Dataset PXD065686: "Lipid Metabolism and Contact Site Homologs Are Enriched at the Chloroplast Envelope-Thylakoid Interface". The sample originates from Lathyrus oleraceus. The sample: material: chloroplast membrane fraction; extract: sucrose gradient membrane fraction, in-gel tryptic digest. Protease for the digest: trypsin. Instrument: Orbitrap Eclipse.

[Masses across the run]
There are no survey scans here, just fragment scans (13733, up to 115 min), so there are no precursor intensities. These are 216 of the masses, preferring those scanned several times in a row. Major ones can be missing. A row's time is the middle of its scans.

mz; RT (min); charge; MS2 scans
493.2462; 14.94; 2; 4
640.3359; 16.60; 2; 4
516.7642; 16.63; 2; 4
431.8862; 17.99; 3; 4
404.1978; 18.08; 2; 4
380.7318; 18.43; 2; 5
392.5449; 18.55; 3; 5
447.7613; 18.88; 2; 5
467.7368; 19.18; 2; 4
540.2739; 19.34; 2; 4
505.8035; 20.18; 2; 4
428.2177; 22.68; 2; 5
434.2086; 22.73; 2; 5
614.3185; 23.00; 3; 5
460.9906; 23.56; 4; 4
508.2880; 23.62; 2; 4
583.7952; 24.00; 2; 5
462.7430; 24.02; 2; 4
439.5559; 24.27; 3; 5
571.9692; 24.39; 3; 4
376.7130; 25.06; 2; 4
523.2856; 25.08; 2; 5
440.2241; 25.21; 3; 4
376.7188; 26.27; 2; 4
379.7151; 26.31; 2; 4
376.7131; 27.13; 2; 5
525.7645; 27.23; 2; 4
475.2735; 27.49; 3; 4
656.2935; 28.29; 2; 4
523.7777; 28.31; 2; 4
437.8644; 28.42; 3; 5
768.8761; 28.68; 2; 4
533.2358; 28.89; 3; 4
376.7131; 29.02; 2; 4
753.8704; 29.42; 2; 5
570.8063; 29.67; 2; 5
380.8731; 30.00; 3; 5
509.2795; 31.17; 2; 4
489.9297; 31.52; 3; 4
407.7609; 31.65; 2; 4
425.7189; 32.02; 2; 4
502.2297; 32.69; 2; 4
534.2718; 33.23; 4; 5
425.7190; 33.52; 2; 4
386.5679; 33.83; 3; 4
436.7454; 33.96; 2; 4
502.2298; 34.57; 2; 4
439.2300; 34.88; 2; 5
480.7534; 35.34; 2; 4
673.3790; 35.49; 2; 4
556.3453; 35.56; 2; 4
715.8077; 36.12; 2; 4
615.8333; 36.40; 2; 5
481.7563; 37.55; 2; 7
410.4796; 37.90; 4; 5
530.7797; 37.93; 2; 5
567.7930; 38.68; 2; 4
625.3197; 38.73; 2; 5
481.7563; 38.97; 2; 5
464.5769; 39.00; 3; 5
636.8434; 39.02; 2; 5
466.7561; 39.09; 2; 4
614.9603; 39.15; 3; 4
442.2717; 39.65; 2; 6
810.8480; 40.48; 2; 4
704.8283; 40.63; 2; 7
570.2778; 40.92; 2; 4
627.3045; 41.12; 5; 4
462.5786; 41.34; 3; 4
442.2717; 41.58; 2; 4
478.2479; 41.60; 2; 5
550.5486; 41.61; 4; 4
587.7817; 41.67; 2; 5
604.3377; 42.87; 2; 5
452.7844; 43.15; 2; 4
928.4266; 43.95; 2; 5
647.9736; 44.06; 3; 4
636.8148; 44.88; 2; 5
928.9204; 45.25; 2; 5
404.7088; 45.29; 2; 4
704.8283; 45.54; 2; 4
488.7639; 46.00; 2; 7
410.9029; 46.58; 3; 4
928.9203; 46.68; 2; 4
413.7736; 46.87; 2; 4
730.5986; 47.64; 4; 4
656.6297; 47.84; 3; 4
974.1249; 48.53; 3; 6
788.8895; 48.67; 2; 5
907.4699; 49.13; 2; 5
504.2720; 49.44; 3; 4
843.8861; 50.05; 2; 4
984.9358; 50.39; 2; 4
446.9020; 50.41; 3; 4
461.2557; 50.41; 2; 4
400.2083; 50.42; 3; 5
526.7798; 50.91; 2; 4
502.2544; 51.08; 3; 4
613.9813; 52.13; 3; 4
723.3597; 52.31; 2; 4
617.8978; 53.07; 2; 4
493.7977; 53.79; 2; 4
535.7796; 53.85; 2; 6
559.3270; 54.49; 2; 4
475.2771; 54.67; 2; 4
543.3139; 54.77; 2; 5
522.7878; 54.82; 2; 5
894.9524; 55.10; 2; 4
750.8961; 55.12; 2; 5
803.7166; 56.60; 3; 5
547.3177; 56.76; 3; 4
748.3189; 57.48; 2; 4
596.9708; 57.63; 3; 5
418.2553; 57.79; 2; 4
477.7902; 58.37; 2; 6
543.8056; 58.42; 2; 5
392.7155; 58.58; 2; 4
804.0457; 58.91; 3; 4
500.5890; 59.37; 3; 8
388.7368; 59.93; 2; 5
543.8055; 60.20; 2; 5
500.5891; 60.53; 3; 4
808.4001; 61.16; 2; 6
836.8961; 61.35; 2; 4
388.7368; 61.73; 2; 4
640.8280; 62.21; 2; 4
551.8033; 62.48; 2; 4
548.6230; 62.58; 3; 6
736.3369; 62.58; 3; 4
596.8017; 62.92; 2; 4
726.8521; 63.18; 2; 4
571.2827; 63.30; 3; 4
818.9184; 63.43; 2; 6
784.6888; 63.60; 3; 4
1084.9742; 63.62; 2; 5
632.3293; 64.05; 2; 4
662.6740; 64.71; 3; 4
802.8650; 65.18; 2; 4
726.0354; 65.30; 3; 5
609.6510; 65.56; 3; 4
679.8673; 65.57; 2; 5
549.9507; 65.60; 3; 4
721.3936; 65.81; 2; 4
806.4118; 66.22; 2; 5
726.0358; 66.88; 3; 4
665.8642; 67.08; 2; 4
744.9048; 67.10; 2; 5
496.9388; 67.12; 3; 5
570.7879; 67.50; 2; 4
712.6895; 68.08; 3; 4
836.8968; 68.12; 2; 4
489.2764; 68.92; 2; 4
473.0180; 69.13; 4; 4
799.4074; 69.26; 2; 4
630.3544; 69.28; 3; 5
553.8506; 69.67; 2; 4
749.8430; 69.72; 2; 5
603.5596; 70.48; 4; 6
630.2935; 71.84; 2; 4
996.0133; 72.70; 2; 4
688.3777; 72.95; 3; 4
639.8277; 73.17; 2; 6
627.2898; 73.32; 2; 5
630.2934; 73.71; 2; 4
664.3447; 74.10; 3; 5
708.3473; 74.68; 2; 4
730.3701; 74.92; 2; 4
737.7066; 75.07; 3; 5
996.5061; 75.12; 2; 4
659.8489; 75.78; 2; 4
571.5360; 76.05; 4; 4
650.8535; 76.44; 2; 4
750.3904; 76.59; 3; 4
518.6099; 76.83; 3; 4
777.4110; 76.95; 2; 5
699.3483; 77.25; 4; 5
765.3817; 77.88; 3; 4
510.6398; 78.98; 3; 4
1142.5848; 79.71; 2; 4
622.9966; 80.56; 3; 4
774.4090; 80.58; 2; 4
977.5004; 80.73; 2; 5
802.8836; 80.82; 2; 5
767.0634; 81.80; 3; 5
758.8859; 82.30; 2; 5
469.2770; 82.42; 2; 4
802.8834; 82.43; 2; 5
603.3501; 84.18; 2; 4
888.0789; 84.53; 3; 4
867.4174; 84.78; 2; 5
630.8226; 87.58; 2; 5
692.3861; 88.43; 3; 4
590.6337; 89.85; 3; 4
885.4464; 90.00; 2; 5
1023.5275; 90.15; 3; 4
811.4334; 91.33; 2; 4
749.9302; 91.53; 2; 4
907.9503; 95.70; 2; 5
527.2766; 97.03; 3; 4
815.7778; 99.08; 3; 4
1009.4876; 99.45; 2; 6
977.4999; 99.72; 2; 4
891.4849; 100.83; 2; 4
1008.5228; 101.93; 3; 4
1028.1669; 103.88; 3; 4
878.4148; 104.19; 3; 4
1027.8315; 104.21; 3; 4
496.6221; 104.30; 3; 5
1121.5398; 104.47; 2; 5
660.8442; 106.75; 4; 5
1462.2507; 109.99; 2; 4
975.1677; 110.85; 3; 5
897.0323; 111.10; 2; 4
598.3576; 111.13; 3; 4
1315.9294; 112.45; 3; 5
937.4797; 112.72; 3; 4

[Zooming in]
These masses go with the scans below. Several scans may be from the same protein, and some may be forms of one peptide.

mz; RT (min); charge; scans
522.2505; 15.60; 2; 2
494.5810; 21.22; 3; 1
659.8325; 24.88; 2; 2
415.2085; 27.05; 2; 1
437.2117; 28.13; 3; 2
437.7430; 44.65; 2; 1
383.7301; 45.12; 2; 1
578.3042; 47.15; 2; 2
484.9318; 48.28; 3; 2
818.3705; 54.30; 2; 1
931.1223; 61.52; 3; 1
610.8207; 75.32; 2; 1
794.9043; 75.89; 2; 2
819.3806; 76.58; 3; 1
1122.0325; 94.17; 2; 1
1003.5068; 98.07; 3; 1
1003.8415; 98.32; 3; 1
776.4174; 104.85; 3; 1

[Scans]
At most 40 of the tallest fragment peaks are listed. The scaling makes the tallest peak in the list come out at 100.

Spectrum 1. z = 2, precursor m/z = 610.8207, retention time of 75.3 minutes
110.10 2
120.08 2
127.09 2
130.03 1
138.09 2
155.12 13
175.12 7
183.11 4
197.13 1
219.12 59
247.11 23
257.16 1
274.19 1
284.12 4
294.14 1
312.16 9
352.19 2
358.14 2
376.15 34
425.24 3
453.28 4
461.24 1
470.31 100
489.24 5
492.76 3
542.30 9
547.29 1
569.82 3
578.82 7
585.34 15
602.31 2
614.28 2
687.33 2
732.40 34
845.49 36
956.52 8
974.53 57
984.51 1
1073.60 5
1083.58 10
Annotated peaks:
- 175.12: y1
- 274.19: y2
- 470.31: y4
- 585.34: y5
- 732.40: y6
- 845.49: y7
- 974.53: y8
- 1073.60: y9
- 247.11: b2
- 376.15: b3
- 489.24: b4
- 257.16: y2-NH3
- 453.28: y4-NH3
- 956.52: y8-H2O
- 183.11: b2-CH4SO
- 312.16: b3-CH4SO
- 358.14: b3-H2O
- 425.24: b4-CH4SO
- 687.33: b6-CH4SO
- 219.12: a2
- 461.24: a4
- 578.82: parent-CH4SO++
- 602.31: parent-NH3++
- 197.13: int. PV
- 120.08: Imm-F
Candidate sequences:
1. M[+15.9949]VELFDPVVR: 99%
Protein: Saccharopine dehydrogenase NADP binding domain-containing protein (KIW84_074118, A0A9D4VRV3)

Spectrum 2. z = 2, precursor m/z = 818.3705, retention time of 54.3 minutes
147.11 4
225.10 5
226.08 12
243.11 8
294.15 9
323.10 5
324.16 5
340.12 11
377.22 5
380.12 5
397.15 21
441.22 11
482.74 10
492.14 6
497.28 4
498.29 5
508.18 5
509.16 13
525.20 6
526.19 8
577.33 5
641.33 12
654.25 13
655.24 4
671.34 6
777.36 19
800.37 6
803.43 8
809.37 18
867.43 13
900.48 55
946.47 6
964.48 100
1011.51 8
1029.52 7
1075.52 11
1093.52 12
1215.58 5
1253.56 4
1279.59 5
Annotated peaks:
- 147.11: y1
- 294.15: y2
- 441.22: y3
- 641.33: y5
- 867.43: y7
- 964.48: y8
- 482.74: y8++
- 1093.52: y9
- 1279.59: y11
- 243.11: b2
- 377.22: y3-CH4SO
- 577.33: y5-CH4SO
- 803.43: y7-CH4SO
- 900.48: y8-CH4SO
- 946.47: y8-H2O
- 1029.52: y9-CH4SO
- 1075.52: y9-H2O
- 225.10: b2-H2O
- 226.08: b2-NH3
- 340.12: b3-NH3
- 397.15: b4-NH3
- 525.20: b5-H2O
- 526.19: b5-NH3
- 654.25: b6-H2O
- 655.24: b6-NH3
- 809.37: parent-H2O++
- 324.16: int. EPP
- 671.34: int. PPESLF
Candidate sequences:
1. QNNGEEPPESLFM[+15.9949]K: 99%
Protein: Tubulin alpha-6 chain (KIW84_065747, A0A9D4WHQ0)

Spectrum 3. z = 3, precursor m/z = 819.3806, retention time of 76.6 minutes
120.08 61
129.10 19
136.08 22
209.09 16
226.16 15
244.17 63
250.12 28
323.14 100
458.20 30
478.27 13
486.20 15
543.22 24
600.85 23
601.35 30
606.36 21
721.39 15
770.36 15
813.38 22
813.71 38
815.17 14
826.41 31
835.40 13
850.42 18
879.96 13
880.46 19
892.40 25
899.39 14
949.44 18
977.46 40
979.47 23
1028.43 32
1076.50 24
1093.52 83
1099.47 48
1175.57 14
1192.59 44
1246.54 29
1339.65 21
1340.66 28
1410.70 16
Annotated peaks:
- 244.17: y2
- 478.27: y4
- 606.36: y5
- 721.39: y6
- 850.42: y7
- 979.47: y8
- 1093.52: y9
- 1192.59: y10
- 1339.65: y11
- 1410.70: y12
- 770.36: y13++
- 892.40: y15++
- 977.46: y17++
- 129.10: y1-H2O
- 226.16: y2-H2O
- 1076.50: y9-NH3
- 1175.57: y10-NH3
- 209.09: b2-NH3
- 323.14: b3-NH3
- 486.20: b4-NH3
- 543.22: b5-NH3
- 899.39: b8-H2O
- 1028.43: b9-H2O
- 1099.47: b10-H2O
- 1246.54: b11-H2O
- 813.38: parent-H2O+++
- 813.71: parent-NH3+++
- 120.08: Imm-F
- 136.08: Imm-Y
- 1340.66: y11 iso1
Candidate sequences:
1. QPNYGLDEEAFVNEEDKSFPK: 99%
Protein: Tubulin alpha-6 chain (KIW84_065747, A0A9D4WHQ0)

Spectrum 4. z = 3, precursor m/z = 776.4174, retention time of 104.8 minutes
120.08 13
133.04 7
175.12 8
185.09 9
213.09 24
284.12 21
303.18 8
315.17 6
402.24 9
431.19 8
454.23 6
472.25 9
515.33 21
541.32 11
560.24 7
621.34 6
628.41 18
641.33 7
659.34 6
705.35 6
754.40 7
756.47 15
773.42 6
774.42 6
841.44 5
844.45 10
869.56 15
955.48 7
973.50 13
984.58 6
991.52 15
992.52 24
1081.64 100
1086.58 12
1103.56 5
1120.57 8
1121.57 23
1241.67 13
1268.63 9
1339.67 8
Annotated peaks:
- 175.12: y1
- 303.18: y3
- 402.24: y4
- 515.33: y5
- 628.41: y6
- 756.47: y7
- 869.56: y8
- 984.58: y9
- 1081.64: y10
- 541.32: y10++
- 1241.67: y11
- 621.34: y11++
- 315.17: b4
- 659.34: b8
- 973.50: b11
- 1086.58: b12
- 641.33: b8-H2O
- 754.40: b9-H2O
- 841.44: b10-H2O
- 955.48: b11-H2O
- 185.09: int. PD-CO
- 213.09: int. PD
- 454.23: int. PDLQ
- 133.04: Imm-C(cam)
Candidate sequences:
1. IGGSTATALSNLC[+57.0215]PDLQIIVAGR: 99%
Protein: Saccharopine dehydrogenase NADP binding domain-containing protein (KIW84_074118, A0A9D4VRV3)

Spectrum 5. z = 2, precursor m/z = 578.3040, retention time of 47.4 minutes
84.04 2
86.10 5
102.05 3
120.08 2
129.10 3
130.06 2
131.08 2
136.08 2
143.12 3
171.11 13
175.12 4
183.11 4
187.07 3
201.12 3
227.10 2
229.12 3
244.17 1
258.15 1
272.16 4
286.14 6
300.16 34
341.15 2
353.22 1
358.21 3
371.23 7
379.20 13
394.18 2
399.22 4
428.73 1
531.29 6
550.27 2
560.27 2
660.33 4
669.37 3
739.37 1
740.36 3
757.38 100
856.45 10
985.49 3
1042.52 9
Annotated peaks:
- 175.12: y1
- 531.29: y4
- 660.33: y5
- 757.38: y6
- 379.20: y6++
- 856.45: y7
- 428.73: y7++
- 985.49: y8
- 1042.52: y9
- 171.11: b2
- 300.16: b3
- 399.22: b4
- 740.36: y6-NH3
- 143.12: a2
- 272.16: a3
- 371.23: a4
- 187.07: int. GE
- 201.12: int. EV-CO
- 227.10: int. PE
- 229.12: int. EV
- 286.14: int. GEV
- 341.15: int. PEN
- 84.04: Imm-E-H2O
- 86.10: Imm-L/I
- 102.05: Imm-E
Candidate sequences:
1. LGEVPENLER: 99%
Protein: Chlorophyll a-b binding protein, chloroplastic (KIW84_012438, A0A9D5GWC2)

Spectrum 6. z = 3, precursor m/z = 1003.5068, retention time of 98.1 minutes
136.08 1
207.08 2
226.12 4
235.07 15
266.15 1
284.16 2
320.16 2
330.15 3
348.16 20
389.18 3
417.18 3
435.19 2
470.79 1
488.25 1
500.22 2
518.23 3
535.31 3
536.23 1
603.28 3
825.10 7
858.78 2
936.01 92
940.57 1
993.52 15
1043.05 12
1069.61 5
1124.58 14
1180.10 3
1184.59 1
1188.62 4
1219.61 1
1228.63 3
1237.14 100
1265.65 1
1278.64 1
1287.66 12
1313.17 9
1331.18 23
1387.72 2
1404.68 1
Annotated peaks:
- 940.57: y8
- 470.79: y8++
- 1069.61: y9
- 535.31: y9++
- 936.01: y16++
- 993.52: y17++
- 1043.05: y18++
- 1124.58: y19++
- 1188.62: y20++
- 1237.14: y21++
- 1287.66: y22++
- 1331.18: y23++
- 1387.72: y24++
- 235.07: b2
- 348.16: b3
- 435.19: b4
- 536.23: b5
- 1180.10: y20-NH3++
- 1228.63: y21-NH3++
- 284.16: b3-CH4SO
- 330.15: b3-H2O
- 417.18: b4-H2O
- 518.23: b5-H2O
- 207.08: a2
- 320.16: a3
- 226.12: int. PQ
- 389.18: int. PQY
- 488.25: int. PQYV
- 603.28: int. PQYVD
- 136.08: Imm-Y
Candidate sequences:
1. M[+15.9949]SLSTPQYVDPYALLEDERISQIAPR: 90%
Protein: Tubulin alpha-6 chain (KIW84_065747, A0A9D4WHQ0)

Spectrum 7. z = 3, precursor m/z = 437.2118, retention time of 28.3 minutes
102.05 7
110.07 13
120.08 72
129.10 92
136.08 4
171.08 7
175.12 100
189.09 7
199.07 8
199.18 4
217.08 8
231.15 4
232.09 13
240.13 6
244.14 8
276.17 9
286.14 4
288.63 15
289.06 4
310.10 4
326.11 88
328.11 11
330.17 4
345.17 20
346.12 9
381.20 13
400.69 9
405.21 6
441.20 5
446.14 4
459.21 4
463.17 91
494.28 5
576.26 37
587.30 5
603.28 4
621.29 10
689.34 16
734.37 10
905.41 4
Annotated peaks:
- 175.12: y1
- 326.11: y2
- 463.17: y3
- 232.09: y3++
- 576.26: y4
- 288.63: y4++
- 689.34: y5
- 345.17: y5++
- 905.41: y7
- 276.17: b2
- 405.21: b3
- 621.29: b5
- 734.37: b6
- 446.14: y3-NH3
- 400.69: y6-H2O++
- 603.28: b5-H2O
- 189.09: int. ES-CO
- 199.07: int. ES-H2O
- 217.08: int. ES
- 289.06: int. HC[+47.9847]
- 328.11: int. ESE-H2O
- 330.17: int. SEL
- 346.12: int. ESE
- 459.21: int. ESEL
- 102.05: Imm-E
- 110.07: Imm-H
- 120.08: Imm-F
Candidate sequences:
1. FKESELIHC[+47.9847]R: 90%
Protein: Chlorophyll a-b binding protein, chloroplastic (KIW84_012438, A0A9D5GWC2)

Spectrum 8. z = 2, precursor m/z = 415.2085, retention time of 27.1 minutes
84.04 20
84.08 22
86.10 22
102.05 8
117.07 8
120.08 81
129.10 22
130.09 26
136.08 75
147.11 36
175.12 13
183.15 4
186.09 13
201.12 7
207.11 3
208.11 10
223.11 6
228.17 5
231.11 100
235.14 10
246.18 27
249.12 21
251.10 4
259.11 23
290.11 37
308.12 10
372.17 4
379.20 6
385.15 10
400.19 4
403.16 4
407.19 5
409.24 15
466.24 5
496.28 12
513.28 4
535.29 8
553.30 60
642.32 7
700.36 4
Annotated peaks:
- 147.11: y1
- 246.18: y2
- 409.24: y3
- 496.28: y4
- 553.30: y5
- 700.36: y6
- 129.10: y1-H2O
- 130.09: y1-NH3
- 228.17: y2-H2O
- 535.29: y5-H2O
- 259.11: b2-H2O
- 403.16: b4-H2O
- 102.05: a1
- 249.12: a2
- 223.11: int. SY-CO
- 251.10: int. SY
- 290.11: int. GSY-H2O
- 308.12: int. GSY
- 407.19: int. GSYV
- 84.04: Imm-E-H2O
- 84.08: Imm-K-NH3
- 120.08: Imm-F
- 136.08: Imm-Y
Candidate sequences:
1. EFGSYVK: 99%
Protein: AB hydrolase-1 domain-containing protein (KIW84_077015, A0A9D4VZR7)

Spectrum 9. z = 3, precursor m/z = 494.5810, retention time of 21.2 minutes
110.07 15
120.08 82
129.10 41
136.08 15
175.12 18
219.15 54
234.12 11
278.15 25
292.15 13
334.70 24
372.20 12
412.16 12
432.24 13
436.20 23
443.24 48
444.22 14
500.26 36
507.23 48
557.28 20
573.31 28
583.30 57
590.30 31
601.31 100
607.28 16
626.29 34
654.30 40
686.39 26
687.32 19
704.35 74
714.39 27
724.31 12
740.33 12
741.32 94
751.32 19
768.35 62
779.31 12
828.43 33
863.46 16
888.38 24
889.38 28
Annotated peaks:
- 175.12: y1
- 436.20: y3
- 507.23: y4
- 654.30: y5
- 768.35: y6
- 443.24: b4
- 500.26: b5
- 601.31: b6
- 714.39: b7
- 828.43: b8
- 372.20: y3-CH4SO
- 590.30: y5-CH4SO
- 704.35: y6-CH4SO
- 751.32: y6-NH3
- 583.30: b6-H2O
- 292.15: b6-H2O++
- 573.31: a6
- 686.39: a7
- 120.08: Imm-F
Candidate sequences:
1. RASQGTINFAM[+15.9949]NR: 99%
Protein: Saccharopine dehydrogenase NADP binding domain-containing protein (KIW84_074118, A0A9D4VRV3)

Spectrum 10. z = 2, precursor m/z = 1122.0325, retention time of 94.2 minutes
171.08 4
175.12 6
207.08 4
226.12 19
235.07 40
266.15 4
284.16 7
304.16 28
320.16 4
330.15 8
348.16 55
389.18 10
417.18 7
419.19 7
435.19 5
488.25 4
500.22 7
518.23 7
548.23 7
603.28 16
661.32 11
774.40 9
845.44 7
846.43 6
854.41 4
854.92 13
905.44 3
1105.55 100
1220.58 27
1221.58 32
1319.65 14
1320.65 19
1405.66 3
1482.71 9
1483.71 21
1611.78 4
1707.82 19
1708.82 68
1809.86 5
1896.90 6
Compared with scan 6, the neutral mass is about 765.45 Da lighter. Shared peaks include that scan's b2, b3 and b4. Moved by the same mass, divided by the ion's charge: that scan's y8 to 175.12 (y1 here), y9 to 304.16 (y2 here), y21++ to 854.41 (y14++ here).
Annotated peaks:
- 175.12: y1
- 304.16: y2
- 419.19: y3
- 548.23: y4
- 661.32: y5
- 774.40: y6
- 845.44: y7
- 1105.55: y9
- 1220.58: y10
- 1319.65: y11
- 1482.71: y12
- 1707.82: y14
- 854.41: y14++
- 235.07: b2
- 348.16: b3
- 435.19: b4
- 171.08: b2-CH4SO
- 284.16: b3-CH4SO
- 330.15: b3-H2O
- 417.18: b4-H2O
- 518.23: b5-H2O
- 1405.66: b13-CH4SO
- 207.08: a2
- 320.16: a3
- 226.12: int. PQ
- 389.18: int. PQY
- 488.25: int. PQYV
- 603.28: int. PQYVD
- 1221.58: y10 iso1
- 1320.65: y11 iso1
Candidate sequences:
1. M[+15.9949]SLSTPQYVDPYALLEDER: 99%
Protein: Tubulin alpha-6 chain (KIW84_065747, A0A9D4WHQ0)

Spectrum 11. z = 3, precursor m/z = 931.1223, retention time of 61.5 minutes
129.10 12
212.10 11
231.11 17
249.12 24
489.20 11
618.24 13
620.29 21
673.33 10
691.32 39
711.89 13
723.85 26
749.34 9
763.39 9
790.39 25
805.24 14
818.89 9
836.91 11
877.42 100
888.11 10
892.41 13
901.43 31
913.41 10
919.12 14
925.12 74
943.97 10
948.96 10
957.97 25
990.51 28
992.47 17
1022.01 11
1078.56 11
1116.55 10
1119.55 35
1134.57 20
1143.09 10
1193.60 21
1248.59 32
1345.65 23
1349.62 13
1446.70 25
Annotated peaks:
- 620.29: y5
- 691.32: y6
- 790.39: y7
- 990.51: y9
- 1119.55: y10
- 1248.59: y11
- 1446.70: y13
- 723.85: y13++
- 1022.01: y18++
- 1078.56: y19++
- 1143.09: y20++
- 1193.60: y21++
- 888.11: y23+++
- 749.34: b6
- 877.42: b7
- 1134.57: b9
- 1345.65: b11
- 673.33: b11++
- 836.91: b14++
- 901.43: b15++
- 957.97: b16++
- 129.10: y1-H2O
- 489.20: b4-H2O
- 618.24: b5-H2O
- 1116.55: b9-H2O
- 763.39: b13-H2O++
- 892.41: b15-H2O++
- 948.96: b16-H2O++
- 992.47: b17-H2O++
- 249.12: a2
- 925.12: parent-H2O+++
- 212.10: int. PN
Candidate sequences:
1. EFETELKKEPNPTEEISVASEQEK: 99%
Protein: Sec-independent protein translocase protein TATA, chloroplastic (TATA, Q9XH46)

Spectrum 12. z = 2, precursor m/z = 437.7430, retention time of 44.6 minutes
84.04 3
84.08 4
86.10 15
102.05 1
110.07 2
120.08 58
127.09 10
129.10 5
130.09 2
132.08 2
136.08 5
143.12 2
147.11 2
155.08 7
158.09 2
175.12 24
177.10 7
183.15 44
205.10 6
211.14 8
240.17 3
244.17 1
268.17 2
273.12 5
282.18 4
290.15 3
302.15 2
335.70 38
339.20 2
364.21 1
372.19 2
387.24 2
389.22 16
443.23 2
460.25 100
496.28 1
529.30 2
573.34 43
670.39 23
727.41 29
Annotated peaks:
- 175.12: y1
- 290.15: y2
- 389.22: y3
- 460.25: y4
- 573.34: y5
- 670.39: y6
- 335.70: y6++
- 727.41: y7
- 364.21: y7++
- 205.10: b2
- 302.15: b3
- 158.09: y1-NH3
- 273.12: y2-NH3
- 372.19: y3-NH3
- 443.23: y4-NH3
- 177.10: a2
- 127.09: int. GP-CO
- 155.08: int. GP
- 183.15: int. PI-CO
- 211.14: int. PI
- 268.17: int. GPI
- 282.18: int. PIA
- 339.20: int. GPIA
- 496.28: int. PIAVD
- 86.10: Imm-L/I
- 120.08: Imm-F
Candidate sequences:
1. FGPIAVDR: 99%
Protein: aspartate-semialdehyde dehydrogenase (KIW84_070154, A0A9D4VFF3)

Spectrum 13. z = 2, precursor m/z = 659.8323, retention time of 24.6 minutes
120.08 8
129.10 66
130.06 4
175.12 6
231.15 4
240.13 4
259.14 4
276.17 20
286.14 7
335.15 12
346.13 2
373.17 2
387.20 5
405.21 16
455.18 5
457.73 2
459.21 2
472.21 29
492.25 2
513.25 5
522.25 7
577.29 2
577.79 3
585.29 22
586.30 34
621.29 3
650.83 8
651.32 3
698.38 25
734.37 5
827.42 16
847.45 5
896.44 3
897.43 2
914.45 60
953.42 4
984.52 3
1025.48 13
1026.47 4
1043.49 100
Compared with scan 7, the neutral mass is about 9.04 Da heavier. The peaks in common include that scan's b2, b3, b5, b6 and y1. Shifted by that mass: that scan's y2 to 335.15, y3 to 472.21, y4 to 585.29, y5 to 698.38, y7 to 914.45.
Annotated peaks:
- 175.12: y1
- 335.15: y2
- 472.21: y3
- 585.29: y4
- 698.38: y5
- 827.42: y6
- 914.45: y7
- 457.73: y7++
- 1043.49: y8
- 522.25: y8++
- 586.30: y9++
- 276.17: b2
- 405.21: b3
- 492.25: b4
- 621.29: b5
- 734.37: b6
- 847.45: b7
- 984.52: b8
- 455.18: y3-NH3
- 896.44: y7-H2O
- 897.43: y7-NH3
- 1025.48: y8-H2O
- 1026.47: y8-NH3
- 513.25: y8-H2O++
- 577.29: y9-H2O++
- 577.79: y9-NH3++
- 259.14: b2-NH3
- 387.20: b3-H2O
- 650.83: parent-H2O++
- 651.32: parent-NH3++
- 346.13: int. ESE
- 459.21: int. ESEL
- 120.08: Imm-F
Candidate sequences:
1. FKESELIHC[+57.0215]R: 99%
Protein: Chlorophyll a-b binding protein, chloroplastic (KIW84_012438, A0A9D5GWC2)

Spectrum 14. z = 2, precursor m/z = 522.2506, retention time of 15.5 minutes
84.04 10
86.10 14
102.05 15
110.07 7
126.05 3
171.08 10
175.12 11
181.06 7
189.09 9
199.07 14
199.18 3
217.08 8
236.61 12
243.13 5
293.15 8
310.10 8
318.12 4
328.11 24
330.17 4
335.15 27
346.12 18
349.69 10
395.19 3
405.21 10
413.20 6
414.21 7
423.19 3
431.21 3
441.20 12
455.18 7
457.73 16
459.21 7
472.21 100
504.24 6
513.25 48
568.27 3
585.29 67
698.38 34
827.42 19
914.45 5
Compared with scan 13, this peptide measures about 275.16 Da lighter. Recurring here: scan 13's y1, y2, y3, y4, y5, y6, y7 and y7++. Moved by the same mass: scan 13's b4 to 217.08 (b2 here), b5 to 346.12 (b3 here), b6 to 459.21 (b4 here).
Annotated peaks:
- 175.12: y1
- 335.15: y2
- 472.21: y3
- 585.29: y4
- 293.15: y4++
- 698.38: y5
- 349.69: y5++
- 827.42: y6
- 414.21: y6++
- 914.45: y7
- 457.73: y7++
- 217.08: b2
- 346.12: b3
- 459.21: b4
- 455.18: y3-NH3
- 568.27: y4-NH3
- 405.21: y6-H2O++
- 199.07: b2-H2O
- 328.11: b3-H2O
- 441.20: b4-H2O
- 102.05: a1
- 189.09: a2
- 431.21: a4
- 513.25: parent-H2O++
- 243.13: int. EL
- 330.17: int. SEL
- 84.04: Imm-E-H2O
- 86.10: Imm-L/I
- 110.07: Imm-H
Candidate sequences:
1. ESELIHC[+57.0215]R: 99%
Protein: Chlorophyll a-b binding protein, chloroplastic (KIW84_012438, A0A9D5GWC2)

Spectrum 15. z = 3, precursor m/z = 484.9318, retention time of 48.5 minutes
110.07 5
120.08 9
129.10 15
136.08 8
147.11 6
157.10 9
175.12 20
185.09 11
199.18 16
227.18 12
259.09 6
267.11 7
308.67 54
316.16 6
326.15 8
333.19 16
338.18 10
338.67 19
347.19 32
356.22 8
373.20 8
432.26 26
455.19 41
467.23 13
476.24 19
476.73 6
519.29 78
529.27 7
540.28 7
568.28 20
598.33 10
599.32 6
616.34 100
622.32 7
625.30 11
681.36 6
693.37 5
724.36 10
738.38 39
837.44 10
Annotated peaks:
- 175.12: y1
- 333.19: y3
- 432.26: y4
- 519.29: y5
- 616.34: y6
- 308.67: y6++
- 326.15: b3
- 455.19: b4
- 568.28: b5
- 681.36: b6
- 738.38: b7
- 837.44: b8
- 316.16: y3-NH3
- 598.33: y6-H2O
- 540.28: a5
- 129.10: int. GV-CO
- 157.10: int. GV
- 185.09: int. PS
- 199.18: int. IL-CO
- 227.18: int. IL
- 267.11: int. HE
- 356.22: int. EIL
- 110.07: Imm-H
Candidate sequences:
1. STHEILGVPSVSAR: 99%
Protein: Saccharopine dehydrogenase NADP binding domain-containing protein (KIW84_074118, A0A9D4VRV3)

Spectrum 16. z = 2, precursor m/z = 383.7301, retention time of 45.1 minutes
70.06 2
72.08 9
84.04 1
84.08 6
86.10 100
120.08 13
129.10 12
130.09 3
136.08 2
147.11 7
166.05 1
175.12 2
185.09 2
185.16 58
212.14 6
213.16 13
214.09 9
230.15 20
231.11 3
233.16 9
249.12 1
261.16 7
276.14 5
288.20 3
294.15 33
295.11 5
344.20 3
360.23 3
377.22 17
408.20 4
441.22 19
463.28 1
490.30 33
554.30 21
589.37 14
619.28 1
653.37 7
Annotated peaks: none
Candidate sequences: no reliable match

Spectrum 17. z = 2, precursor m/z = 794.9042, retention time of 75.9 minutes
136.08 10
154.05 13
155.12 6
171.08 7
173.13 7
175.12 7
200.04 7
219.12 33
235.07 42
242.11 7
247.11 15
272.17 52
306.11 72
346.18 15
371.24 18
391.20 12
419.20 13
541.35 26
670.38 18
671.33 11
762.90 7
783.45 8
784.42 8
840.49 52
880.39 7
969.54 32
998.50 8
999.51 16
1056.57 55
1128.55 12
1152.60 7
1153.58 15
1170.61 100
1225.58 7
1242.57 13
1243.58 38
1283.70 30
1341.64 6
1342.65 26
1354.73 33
Annotated peaks:
- 175.12: y1
- 272.17: y2
- 371.24: y3
- 541.35: y5
- 840.49: y8
- 969.54: y9
- 1056.57: y10
- 1170.61: y11
- 1283.70: y12
- 1354.73: y13
- 235.07: b2
- 306.11: b3
- 419.20: b4
- 1152.60: y11-H2O
- 1153.58: y11-NH3
- 171.08: b2-CH4SO
- 242.11: b3-CH4SO
- 391.20: a4
Candidate sequences:
1. SM[+15.9949]ALNSEGLEGLVPR: 99%
Protein: Tubulin alpha-6 chain (KIW84_065747, A0A9D4WHQ0)

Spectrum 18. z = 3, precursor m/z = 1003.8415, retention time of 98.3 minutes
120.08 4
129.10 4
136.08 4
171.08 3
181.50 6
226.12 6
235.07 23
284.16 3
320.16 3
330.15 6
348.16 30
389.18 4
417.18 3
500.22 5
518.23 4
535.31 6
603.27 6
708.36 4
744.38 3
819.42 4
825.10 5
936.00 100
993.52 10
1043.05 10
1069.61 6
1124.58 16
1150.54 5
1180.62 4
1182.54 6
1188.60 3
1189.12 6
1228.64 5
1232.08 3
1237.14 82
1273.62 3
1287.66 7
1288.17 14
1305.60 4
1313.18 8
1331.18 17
Annotated peaks:
- 1069.61: y9
- 535.31: y9++
- 936.00: y16++
- 993.52: y17++
- 1043.05: y18++
- 1124.58: y19++
- 1237.14: y21++
- 1287.66: y22++
- 1331.18: y23++
- 235.07: b2
- 348.16: b3
- 1228.64: y21-NH3++
- 171.08: b2-CH4SO
- 284.16: b3-CH4SO
- 330.15: b3-H2O
- 417.18: b4-H2O
- 518.23: b5-H2O
- 320.16: a3
- 226.12: int. PQ
- 389.18: int. PQY
- 603.27: int. PQYVD
- 136.08: Imm-Y
- 1288.17: y22++ iso1
Candidate sequences:
1. M[+15.9949]SLSTPQYVDPYALLEDERISQIAPR picked at isotope +1: 90%
Protein: Tubulin alpha-6 chain (KIW84_065747, A0A9D4WHQ0)

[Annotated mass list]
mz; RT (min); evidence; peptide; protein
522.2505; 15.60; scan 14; ESELIHC[+57.0215]R; Chlorophyll a-b binding protein, chloroplastic (A0A9D5GWC2)
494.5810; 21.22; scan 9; RASQGTINFAM[+15.9949]NR; Saccharopine dehydrogenase NADP binding domain-containing protein (A0A9D4VRV3)
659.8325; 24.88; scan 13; FKESELIHC[+57.0215]R; Chlorophyll a-b binding protein, chloroplastic (A0A9D5GWC2)
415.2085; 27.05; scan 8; EFGSYVK; AB hydrolase-1 domain-containing protein (A0A9D4VZR7)
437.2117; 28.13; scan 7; FKESELIHC[+47.9847]R; Chlorophyll a-b binding protein, chloroplastic (A0A9D5GWC2)
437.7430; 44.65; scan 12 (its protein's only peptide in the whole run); FGPIAVDR; aspartate-semialdehyde dehydrogenase (A0A9D4VFF3) (rests on one peptide)
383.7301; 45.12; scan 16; unlabelled; -
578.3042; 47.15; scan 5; LGEVPENLER; Chlorophyll a-b binding protein, chloroplastic (A0A9D5GWC2)
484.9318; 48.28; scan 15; STHEILGVPSVSAR; Saccharopine dehydrogenase NADP binding domain-containing protein (A0A9D4VRV3)
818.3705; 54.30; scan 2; QNNGEEPPESLFM[+15.9949]K; Tubulin alpha-6 chain (A0A9D4WHQ0)
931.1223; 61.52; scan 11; EFETELKKEPNPTEEISVASEQEK; TATA
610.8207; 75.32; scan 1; M[+15.9949]VELFDPVVR; Saccharopine dehydrogenase NADP binding domain-containing protein (A0A9D4VRV3)
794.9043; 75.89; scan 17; SM[+15.9949]ALNSEGLEGLVPR; Tubulin alpha-6 chain (A0A9D4WHQ0)
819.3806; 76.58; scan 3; QPNYGLDEEAFVNEEDKSFPK; Tubulin alpha-6 chain (A0A9D4WHQ0)
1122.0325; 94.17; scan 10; M[+15.9949]SLSTPQYVDPYALLEDER; Tubulin alpha-6 chain (A0A9D4WHQ0)
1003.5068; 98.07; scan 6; M[+15.9949]SLSTPQYVDPYALLEDERISQIAPR; Tubulin alpha-6 chain (A0A9D4WHQ0)
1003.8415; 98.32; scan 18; M[+15.9949]SLSTPQYVDPYALLEDERISQIAPR picked at isotope +1; Tubulin alpha-6 chain (A0A9D4WHQ0)
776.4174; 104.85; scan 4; IGGSTATALSNLC[+57.0215]PDLQIIVAGR; Saccharopine dehydrogenase NADP binding domain-containing protein (A0A9D4VRV3)

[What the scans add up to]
- Scans 1, 4, 9 and 15: 4 peptides of Saccharopine dehydrogenase NADP binding domain-containing protein (KIW84_074118, A0A9D4VRV3). These scans cover residues 43-65, 293-306, 339-348 and 425-437 of its 455 residues.
- Scans 2, 3, 6, 10, 17 and 18: 5 peptides of Tubulin alpha-6 chain (KIW84_065747, A0A9D4WHQ0). These scans cover residues 60-73, 91-111, 130-144 and 188-213 of its 215 residues.
- Scans 5, 7, 13 and 14: 3 peptides of Chlorophyll a-b binding protein, chloroplastic (KIW84_012438, A0A9D5GWC2). These scans cover residues 74-93 of its 242 residues.